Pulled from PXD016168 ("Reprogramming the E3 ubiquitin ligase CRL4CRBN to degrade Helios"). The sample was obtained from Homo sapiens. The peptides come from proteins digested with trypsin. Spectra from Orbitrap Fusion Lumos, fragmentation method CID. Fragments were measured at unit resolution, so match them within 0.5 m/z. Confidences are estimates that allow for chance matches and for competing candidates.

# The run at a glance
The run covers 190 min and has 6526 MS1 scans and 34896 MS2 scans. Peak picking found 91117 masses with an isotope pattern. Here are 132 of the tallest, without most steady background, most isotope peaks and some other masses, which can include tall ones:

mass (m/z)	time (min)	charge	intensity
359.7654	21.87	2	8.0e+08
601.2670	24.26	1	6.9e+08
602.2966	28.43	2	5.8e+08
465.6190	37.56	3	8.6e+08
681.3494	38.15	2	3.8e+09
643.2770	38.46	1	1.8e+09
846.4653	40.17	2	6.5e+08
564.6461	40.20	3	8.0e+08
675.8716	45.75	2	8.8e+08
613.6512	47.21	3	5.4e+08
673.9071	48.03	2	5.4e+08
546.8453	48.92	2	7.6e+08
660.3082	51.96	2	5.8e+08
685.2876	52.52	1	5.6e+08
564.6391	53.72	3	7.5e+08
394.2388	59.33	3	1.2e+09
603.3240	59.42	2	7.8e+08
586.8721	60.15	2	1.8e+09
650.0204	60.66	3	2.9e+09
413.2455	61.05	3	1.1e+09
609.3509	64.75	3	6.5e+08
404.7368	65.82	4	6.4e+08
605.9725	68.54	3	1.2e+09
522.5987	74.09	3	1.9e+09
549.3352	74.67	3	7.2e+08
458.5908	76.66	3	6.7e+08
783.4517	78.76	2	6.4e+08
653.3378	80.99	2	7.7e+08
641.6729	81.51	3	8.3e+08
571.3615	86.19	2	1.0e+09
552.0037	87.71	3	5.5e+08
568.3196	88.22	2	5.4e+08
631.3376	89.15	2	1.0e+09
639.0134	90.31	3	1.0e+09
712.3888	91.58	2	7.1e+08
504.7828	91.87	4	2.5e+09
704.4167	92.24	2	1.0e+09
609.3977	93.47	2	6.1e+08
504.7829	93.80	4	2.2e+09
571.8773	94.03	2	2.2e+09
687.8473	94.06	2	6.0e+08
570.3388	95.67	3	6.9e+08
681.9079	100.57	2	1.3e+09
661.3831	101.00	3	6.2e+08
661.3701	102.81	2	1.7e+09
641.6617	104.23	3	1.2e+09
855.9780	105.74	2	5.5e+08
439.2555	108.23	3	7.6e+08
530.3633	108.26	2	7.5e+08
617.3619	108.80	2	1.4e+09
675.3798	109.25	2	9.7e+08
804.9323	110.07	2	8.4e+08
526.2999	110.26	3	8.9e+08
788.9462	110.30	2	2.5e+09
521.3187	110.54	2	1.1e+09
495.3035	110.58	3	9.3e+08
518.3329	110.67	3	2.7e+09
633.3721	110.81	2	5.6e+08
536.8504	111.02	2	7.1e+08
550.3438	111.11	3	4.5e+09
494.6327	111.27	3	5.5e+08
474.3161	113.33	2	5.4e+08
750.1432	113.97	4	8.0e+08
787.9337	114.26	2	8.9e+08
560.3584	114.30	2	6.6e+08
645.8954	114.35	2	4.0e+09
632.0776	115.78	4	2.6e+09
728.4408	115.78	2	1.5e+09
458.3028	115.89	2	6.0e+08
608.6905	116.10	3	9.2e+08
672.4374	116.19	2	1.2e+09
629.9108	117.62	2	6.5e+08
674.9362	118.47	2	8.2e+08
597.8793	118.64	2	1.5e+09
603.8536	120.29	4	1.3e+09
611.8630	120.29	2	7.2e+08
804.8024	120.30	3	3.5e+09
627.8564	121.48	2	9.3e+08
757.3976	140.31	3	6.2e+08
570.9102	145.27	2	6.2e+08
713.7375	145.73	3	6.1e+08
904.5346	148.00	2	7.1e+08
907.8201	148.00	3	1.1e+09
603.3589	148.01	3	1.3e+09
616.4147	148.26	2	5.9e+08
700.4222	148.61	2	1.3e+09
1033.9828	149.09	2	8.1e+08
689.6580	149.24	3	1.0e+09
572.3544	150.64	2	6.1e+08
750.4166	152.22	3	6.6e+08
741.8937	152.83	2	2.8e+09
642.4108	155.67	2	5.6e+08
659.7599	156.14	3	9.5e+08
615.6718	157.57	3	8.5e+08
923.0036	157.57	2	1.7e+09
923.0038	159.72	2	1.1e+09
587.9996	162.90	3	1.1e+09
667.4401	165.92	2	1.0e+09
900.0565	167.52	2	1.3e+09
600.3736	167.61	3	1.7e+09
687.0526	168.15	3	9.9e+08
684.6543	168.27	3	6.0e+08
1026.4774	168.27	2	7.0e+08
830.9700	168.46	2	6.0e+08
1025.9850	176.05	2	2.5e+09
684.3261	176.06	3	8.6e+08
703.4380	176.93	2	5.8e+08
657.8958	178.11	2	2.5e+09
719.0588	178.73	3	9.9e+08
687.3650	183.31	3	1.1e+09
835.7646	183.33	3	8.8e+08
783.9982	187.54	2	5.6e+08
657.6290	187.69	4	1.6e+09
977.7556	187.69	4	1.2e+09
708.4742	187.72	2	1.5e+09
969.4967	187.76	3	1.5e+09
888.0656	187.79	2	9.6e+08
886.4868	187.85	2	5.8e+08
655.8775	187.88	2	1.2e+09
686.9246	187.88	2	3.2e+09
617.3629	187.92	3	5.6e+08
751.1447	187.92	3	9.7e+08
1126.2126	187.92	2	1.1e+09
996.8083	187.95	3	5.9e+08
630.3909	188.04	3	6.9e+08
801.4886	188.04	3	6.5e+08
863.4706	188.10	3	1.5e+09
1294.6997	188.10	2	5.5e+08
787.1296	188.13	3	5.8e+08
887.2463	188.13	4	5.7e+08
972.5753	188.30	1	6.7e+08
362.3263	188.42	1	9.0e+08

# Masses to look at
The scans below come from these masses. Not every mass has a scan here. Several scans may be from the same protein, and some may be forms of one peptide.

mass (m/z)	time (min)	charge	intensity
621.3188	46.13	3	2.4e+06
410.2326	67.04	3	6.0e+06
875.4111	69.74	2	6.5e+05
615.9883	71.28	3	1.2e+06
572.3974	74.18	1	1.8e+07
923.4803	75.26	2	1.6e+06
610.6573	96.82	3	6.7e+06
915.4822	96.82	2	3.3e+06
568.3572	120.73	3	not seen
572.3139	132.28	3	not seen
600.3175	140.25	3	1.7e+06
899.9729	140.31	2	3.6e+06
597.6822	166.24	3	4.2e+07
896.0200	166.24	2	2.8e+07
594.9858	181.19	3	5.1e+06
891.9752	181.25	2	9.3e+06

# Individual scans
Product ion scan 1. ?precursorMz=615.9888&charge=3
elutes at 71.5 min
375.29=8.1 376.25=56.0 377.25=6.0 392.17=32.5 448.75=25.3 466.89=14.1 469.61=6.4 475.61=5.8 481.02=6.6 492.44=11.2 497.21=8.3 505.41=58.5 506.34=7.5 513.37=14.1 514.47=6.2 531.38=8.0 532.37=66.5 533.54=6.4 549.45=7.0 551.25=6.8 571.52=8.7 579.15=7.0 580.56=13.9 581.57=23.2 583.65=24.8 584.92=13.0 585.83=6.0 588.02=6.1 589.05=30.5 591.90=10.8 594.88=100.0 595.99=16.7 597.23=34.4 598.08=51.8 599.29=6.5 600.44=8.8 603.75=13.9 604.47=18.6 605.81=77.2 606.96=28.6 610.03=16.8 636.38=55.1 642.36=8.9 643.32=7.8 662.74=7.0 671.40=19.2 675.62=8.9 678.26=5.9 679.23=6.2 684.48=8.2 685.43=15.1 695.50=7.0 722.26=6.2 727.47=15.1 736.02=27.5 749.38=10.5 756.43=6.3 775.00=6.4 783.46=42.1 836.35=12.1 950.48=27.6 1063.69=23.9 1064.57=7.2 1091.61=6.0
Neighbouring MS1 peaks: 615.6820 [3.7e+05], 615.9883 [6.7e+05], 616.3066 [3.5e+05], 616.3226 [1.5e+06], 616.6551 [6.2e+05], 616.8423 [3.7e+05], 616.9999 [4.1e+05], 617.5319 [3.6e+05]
Match: (tmt)-YVEQSNLM(ox)MEK(tmt) [very high]
Source protein: FK506-binding protein 15 (FKBP15, Q5T1M5)
Annotated peaks:
376.25	y1
377.25	y1 13C
392.17	y4²⁺
448.75	y5²⁺
466.89	b6-H2O²⁺
492.44	b2
505.41	y2
506.34	y2 13C
532.37	b7²⁺
549.45	y7²⁺
604.47	y8-H2O²⁺
605.81	b8²⁺
610.03	parent-H2O³⁺
636.38	y3
671.40	b9²⁺
727.47	y10²⁺
736.02	b10²⁺
749.38	b4
783.46	y4
836.35	b5
950.48	b6
1063.69	b7
1064.57	b7 13C

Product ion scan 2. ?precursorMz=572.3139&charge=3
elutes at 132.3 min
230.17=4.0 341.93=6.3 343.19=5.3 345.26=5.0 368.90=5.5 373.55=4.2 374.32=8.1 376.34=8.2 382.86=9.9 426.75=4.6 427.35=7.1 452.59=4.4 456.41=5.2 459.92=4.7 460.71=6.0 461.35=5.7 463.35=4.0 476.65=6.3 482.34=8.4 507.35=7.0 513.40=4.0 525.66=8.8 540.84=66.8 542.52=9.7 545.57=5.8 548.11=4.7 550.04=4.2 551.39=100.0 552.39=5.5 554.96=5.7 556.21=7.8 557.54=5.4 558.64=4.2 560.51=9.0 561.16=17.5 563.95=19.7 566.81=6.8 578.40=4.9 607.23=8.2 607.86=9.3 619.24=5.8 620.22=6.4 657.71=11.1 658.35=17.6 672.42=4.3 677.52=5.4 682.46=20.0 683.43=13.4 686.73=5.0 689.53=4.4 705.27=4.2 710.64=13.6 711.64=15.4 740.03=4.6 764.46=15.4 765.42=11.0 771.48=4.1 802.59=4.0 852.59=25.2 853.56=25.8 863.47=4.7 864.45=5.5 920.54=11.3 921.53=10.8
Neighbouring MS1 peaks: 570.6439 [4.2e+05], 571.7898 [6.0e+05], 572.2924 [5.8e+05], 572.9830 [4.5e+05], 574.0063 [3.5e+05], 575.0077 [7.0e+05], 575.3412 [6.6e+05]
Match: (tmt)-M(ox)SNWVGILSHGLR [very high]
Source protein: Poly [ADP-ribose] polymerase 2 (PARP2, Q9UGN5)
Annotated peaks:
341.93	y6²⁺
345.26	y3
382.86	b4²⁺
482.34	y4
551.39	y5-H2O
560.51	y10-H2O²⁺
578.40	b3
682.46	y6
764.46	b4
852.59	y8
863.47	b5
920.54	b6

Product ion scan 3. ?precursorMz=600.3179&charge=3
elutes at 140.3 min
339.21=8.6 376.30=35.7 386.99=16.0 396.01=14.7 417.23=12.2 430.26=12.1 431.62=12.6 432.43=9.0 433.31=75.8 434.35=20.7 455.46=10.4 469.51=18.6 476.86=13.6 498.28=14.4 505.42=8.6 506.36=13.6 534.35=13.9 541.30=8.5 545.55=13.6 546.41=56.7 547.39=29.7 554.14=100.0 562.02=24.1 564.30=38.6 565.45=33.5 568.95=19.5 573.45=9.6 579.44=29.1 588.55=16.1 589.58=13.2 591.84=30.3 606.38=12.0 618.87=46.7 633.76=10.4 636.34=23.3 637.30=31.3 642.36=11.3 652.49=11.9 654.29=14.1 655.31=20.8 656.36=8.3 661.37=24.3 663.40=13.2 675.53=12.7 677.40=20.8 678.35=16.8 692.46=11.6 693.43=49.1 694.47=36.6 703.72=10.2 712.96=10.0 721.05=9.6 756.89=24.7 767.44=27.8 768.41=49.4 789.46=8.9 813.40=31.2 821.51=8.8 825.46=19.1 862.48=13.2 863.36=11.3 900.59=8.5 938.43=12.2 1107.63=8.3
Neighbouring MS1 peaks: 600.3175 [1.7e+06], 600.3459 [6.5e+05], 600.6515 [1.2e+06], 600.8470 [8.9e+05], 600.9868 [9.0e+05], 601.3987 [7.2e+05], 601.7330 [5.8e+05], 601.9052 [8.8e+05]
Match: (tmt)-QTFSPFGQIM(ox)EIR [very high]
Source protein: Nucleolysin TIAR (TIAL1, Q01085) (or a close relative)
Annotated peaks:
417.23	y3
469.51	b6²⁺
505.42	y8²⁺
554.14	y9²⁺
562.02	b8²⁺
564.30	y4
606.38	b3
677.40	y5
693.43	b4
813.40	b12²⁺
862.48	y7

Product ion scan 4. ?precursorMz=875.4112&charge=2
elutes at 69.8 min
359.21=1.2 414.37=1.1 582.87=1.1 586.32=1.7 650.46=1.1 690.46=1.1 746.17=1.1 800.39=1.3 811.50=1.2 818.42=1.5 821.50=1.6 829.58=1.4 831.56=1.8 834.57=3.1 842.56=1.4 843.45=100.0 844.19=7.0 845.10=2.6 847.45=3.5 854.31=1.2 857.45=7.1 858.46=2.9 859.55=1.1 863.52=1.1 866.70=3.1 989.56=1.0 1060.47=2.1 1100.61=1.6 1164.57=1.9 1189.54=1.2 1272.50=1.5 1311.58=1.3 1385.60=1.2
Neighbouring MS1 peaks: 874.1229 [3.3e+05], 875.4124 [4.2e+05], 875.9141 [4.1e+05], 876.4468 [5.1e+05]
Match: (tmt)-ALM(ox)EAC(cam)NEFYTR [high]
Source protein: Poly [ADP-ribose] polymerase 2 (PARP2, Q9UGN5)
Annotated peaks:
586.32	y4
866.70	parent-H2O²⁺
1060.47	y8
1164.57	b8
1311.58	b9

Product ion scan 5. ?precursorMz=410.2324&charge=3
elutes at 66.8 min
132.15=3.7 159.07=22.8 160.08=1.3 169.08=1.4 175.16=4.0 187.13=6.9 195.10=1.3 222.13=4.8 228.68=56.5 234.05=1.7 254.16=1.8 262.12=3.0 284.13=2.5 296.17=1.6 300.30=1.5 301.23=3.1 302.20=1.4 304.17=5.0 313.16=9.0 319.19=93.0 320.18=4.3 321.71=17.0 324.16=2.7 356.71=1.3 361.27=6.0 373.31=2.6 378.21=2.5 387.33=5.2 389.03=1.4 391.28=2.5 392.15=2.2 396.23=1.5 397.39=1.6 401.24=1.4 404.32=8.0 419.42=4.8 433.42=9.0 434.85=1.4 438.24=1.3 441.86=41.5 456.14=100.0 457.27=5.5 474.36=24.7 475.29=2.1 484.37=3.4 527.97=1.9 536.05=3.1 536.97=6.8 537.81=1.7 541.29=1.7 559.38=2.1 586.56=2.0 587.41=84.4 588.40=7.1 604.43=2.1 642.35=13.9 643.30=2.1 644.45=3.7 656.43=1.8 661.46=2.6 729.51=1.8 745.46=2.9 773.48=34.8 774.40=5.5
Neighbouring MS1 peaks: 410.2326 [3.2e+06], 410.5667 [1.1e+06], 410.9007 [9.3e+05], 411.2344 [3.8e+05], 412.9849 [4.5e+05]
Match: (tmt)-MLLWHGSR [very high]
Source protein: Poly [ADP-ribose] polymerase 2 (PARP2, Q9UGN5)
Annotated peaks:
159.07	imm W
175.16	y1
228.68	y4²⁺
262.12	y2
301.23	y3-H2O
319.19	y3
321.71	y5²⁺
361.27	b1
387.33	b4²⁺
456.14	b5²⁺ or y4
474.36	b2
484.37	b6²⁺
559.38	a3
587.41	b3
588.40	b3 13C
642.35	y5
643.30	y5 13C
773.48	b4
774.40	b4 13C

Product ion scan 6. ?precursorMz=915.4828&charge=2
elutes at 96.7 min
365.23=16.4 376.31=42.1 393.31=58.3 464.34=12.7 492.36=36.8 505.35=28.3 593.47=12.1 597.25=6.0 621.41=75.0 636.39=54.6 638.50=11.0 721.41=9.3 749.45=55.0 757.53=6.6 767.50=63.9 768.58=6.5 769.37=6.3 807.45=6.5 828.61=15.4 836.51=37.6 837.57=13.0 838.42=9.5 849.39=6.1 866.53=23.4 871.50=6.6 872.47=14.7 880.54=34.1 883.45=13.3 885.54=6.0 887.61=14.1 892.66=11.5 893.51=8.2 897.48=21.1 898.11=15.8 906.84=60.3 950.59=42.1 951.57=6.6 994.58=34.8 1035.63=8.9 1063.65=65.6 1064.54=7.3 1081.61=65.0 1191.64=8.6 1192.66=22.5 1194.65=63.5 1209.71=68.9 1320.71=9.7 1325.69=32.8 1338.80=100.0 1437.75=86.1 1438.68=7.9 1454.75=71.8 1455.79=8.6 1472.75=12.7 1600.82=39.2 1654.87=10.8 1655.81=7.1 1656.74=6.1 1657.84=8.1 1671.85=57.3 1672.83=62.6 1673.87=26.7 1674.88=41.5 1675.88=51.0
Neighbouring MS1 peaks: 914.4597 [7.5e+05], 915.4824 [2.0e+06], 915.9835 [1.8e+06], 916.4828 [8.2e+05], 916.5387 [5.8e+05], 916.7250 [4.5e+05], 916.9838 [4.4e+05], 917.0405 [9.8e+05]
Relative to scan 1, the neutral mass is about 15.99 Da lighter. Recurring here: that scan's b2, b4, b5, b6, b7, y1, y2 and y3. Moved by the same mass: scan 1's y4 to 767.50.
Match: (tmt)-YVEQSNLMMEK(tmt) [very high]
Source protein: FK506-binding protein 15 (FKBP15, Q5T1M5)
Annotated peaks:
365.23	a1
376.31	y1
393.31	b1
464.34	a2
492.36	b2
505.35	y2
593.47	a3
621.41	b3
636.39	y3
721.41	a4
749.45	b4
767.50	y4
768.58	y4 13C
836.51	b5
837.57	b5 13C
880.54	y5
906.84	parent-H2O²⁺
950.59	b6
951.57	b6 13C
994.58	y6
1035.63	a7
1063.65	b7
1081.61	y7
1191.64	y8-H2O
1192.66	y8-NH3
1194.65	b8
1209.71	y8
1320.71	y9-H2O
1325.69	b9
1338.80	y9
1437.75	y10
1438.68	y10 13C
1454.75	b10
1455.79	b10 13C

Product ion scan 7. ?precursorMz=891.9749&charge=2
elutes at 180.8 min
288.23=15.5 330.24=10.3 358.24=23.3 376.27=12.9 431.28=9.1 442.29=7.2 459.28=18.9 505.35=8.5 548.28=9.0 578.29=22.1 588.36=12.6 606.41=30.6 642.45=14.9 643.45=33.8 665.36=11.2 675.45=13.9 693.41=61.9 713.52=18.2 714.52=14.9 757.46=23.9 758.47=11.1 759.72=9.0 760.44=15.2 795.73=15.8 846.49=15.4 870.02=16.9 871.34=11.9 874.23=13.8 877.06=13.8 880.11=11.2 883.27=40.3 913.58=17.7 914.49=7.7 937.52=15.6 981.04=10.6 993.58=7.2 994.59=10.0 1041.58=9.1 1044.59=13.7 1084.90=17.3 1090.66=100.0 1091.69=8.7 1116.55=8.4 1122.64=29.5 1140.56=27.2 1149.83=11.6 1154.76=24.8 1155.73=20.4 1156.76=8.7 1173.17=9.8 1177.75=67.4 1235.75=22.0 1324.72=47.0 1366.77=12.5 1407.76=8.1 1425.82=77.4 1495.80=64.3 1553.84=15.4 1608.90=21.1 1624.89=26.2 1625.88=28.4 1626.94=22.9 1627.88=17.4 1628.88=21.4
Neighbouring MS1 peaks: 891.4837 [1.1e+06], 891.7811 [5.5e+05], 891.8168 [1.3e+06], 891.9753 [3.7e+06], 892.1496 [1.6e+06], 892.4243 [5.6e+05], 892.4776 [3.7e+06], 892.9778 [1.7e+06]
Against scan 3, this peptide measures about 16.00 Da lighter. Shared peaks include that scan's b3 and b4. Shifted by that mass: scan 3's y4 to 548.28, y7 to 846.49.
Match: (tmt)-QTFSPFGQIMEIR [very high]
Source protein: Nucleolysin TIAR (TIAL1, Q01085) (or a close relative)
Annotated peaks:
288.23	y2
330.24	a1
358.24	b1
431.28	a2
442.29	b2-NH3
459.28	b2
548.28	y4
588.36	b3-H2O
606.41	b3
643.45	y5-H2O
665.36	a4
675.45	b4-H2O
693.41	b4
713.52	y12²⁺
846.49	y7
883.27	parent-H2O²⁺
937.52	b6
993.58	y8
994.59	b7
1090.66	y9
1091.69	y9 13C
1122.64	b8
1177.75	y10
1235.75	b9
1324.72	y11
1366.77	b10
1407.76	y12-H2O
1425.82	y12
1495.80	b11
1608.90	b12

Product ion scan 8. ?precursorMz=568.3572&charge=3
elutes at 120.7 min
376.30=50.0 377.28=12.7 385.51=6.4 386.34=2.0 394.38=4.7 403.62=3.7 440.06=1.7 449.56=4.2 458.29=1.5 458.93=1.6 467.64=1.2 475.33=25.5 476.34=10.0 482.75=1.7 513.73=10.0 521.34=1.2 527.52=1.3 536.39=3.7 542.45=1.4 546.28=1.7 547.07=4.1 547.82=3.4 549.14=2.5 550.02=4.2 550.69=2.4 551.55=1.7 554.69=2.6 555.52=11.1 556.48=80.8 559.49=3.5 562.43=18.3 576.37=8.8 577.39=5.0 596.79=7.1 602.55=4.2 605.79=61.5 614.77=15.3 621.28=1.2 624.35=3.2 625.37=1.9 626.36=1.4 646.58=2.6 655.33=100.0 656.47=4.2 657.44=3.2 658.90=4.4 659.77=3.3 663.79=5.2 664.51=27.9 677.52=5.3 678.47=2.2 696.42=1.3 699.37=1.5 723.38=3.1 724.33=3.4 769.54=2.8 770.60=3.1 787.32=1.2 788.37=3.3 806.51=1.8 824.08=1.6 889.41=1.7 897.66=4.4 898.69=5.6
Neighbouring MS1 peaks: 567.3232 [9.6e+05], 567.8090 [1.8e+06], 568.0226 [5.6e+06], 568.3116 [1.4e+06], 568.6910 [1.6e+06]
Match: (tmt)-ALLELQQTTVK(tmt) at M+1 [very high]
Source protein: BRCA2-interacting transcriptional repressor EMSY (EMSY, Q7Z589)
Annotated peaks:
376.30	y1
377.28	y1 13C
475.33	y2
476.34	y2 13C
513.73	b7²⁺
562.43	parent-H2O³⁺
576.37	y3
614.77	b9²⁺
677.52	y4
678.47	y4 13C
769.54	b5
897.66	b6

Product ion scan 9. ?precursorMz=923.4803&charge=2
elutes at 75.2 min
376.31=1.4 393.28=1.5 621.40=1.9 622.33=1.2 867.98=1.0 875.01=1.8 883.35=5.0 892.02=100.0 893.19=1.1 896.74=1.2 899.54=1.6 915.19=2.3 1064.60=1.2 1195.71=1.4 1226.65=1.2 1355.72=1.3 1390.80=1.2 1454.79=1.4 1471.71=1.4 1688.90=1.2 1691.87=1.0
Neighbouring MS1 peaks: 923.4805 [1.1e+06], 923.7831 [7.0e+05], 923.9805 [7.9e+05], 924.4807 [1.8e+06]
Match: (tmt)-YVEQSNLM(ox)MEK(tmt) [low] or (tmt)-YVEQSNLMM(ox)EK(tmt) [low]
Source protein: FK506-binding protein 15 (FKBP15, Q5T1M5)
Annotated peaks (best match):
376.31	y1
393.28	b1
621.40	b3

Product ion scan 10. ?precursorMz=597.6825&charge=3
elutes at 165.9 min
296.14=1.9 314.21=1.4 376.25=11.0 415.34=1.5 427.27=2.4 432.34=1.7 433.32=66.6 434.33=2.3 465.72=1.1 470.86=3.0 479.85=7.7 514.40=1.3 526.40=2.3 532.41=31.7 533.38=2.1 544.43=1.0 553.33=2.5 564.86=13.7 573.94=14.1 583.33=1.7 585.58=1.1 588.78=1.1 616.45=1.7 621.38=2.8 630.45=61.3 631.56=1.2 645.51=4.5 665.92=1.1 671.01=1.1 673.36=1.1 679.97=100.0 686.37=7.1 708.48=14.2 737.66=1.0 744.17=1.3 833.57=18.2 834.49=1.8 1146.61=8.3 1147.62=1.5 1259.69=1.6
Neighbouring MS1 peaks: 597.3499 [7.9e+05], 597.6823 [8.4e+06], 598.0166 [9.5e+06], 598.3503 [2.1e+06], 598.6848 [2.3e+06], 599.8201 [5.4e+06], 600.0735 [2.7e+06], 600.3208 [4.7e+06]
Match: (tmt)-EDLVFPSEIVGK(tmt) [very high]
Source protein: Small ribosomal subunit protein eS7 (RPS7, P62081)
Annotated peaks:
376.25	y1
433.32	y2
434.33	y2 13C
470.86	y7-H2O²⁺
479.85	y7²⁺
532.41	y3
533.38	y3 13C
553.33	y8²⁺
564.86	b8-H2O²⁺
573.94	b8²⁺
621.38	b9-H2O²⁺
630.45	b9²⁺
645.51	y4
679.97	b10²⁺
686.37	b4
708.48	b11²⁺
833.57	b5
834.49	b5 13C
1146.61	b8
1147.62	b8 13C
1259.69	b9

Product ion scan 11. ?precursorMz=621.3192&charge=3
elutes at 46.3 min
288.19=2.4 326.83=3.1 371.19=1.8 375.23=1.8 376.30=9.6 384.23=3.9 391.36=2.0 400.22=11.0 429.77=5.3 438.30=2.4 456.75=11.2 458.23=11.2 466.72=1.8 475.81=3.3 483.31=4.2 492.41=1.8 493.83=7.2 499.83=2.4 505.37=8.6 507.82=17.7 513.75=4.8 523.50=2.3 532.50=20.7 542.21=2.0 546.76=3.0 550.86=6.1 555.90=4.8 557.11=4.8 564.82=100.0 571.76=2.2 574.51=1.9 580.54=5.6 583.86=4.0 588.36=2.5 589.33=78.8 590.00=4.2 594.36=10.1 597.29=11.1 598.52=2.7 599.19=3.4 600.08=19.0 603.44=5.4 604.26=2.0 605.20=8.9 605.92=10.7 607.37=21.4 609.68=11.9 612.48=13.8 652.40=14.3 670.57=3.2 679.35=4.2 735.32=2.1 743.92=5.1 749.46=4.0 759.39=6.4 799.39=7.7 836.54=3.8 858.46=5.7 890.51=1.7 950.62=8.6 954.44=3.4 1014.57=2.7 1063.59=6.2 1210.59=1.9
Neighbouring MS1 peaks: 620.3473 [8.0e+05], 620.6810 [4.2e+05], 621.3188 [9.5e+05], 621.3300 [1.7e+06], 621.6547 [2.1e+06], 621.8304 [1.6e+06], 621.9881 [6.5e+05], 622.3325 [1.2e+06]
Relative to scan 1, this peptide measures about 15.99 Da heavier. Shared peaks include scan 1's b4, b5, b6, b7, b7²⁺, b8²⁺, y1 and y2. Moved by the same mass, divided by the ion's charge: scan 1's b9²⁺ to 679.35, b10²⁺ to 743.92, y3 to 652.40, y4 to 799.39, y4²⁺ to 400.22.
Match: (tmt)-YVEQSNLM(ox)M(ox)EK(tmt) [very high]
Source protein: FK506-binding protein 15 (FKBP15, Q5T1M5)
Annotated peaks:
326.83	y3²⁺
376.30	y1
400.22	y4²⁺
456.75	y5²⁺
475.81	b6²⁺
492.41	b2
505.37	y2
513.75	y6²⁺
532.50	b7²⁺
597.29	b8-H2O²⁺ or b8-NH3²⁺
603.44	b3-H2O
604.26	b3-H2O 13C
605.92	b8²⁺
612.48	y8-H2O²⁺
652.40	y3
679.35	b9²⁺
743.92	b10²⁺
749.46	b4
799.39	y4
836.54	b5
950.62	b6
1063.59	b7
1210.59	b8

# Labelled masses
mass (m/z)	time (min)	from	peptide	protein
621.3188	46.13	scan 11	(tmt)-YVEQSNLM(ox)M(ox)EK(tmt)	FKBP15
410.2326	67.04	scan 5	(tmt)-MLLWHGSR	PARP2
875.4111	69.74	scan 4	(tmt)-ALM(ox)EAC(cam)NEFYTR	PARP2
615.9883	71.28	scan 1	(tmt)-YVEQSNLM(ox)MEK(tmt)	FKBP15
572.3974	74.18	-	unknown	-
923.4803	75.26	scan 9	(tmt)-YVEQSNLM(ox)MEK(tmt) (site uncertain)	FKBP15
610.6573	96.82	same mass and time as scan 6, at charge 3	(tmt)-YVEQSNLMMEK(tmt)	FKBP15
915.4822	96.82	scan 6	(tmt)-YVEQSNLMMEK(tmt)	FKBP15
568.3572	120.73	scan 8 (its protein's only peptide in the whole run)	(tmt)-ALLELQQTTVK(tmt) at M+1	EMSY (rests on one peptide)
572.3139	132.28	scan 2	(tmt)-M(ox)SNWVGILSHGLR	PARP2
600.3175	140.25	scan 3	(tmt)-QTFSPFGQIM(ox)EIR	TIAL1 (or a close relative)
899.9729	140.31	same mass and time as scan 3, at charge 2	(tmt)-QTFSPFGQIM(ox)EIR	TIAL1 (or a close relative)
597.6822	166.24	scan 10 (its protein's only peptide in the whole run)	(tmt)-EDLVFPSEIVGK(tmt)	RPS7 (rests on one peptide)
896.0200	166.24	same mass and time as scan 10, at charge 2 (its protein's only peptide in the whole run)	(tmt)-EDLVFPSEIVGK(tmt)	RPS7 (rests on one peptide)
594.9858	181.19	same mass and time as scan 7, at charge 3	(tmt)-QTFSPFGQIMEIR	TIAL1 (or a close relative)
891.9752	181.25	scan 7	(tmt)-QTFSPFGQIMEIR	TIAL1 (or a close relative)

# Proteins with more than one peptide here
- Scans 2, 4 and 5: 3 peptides of Poly [ADP-ribose] polymerase 2 (PARP2, Q9UGN5). These scans cover residues 297-308 and 424-444 of its 583 residues.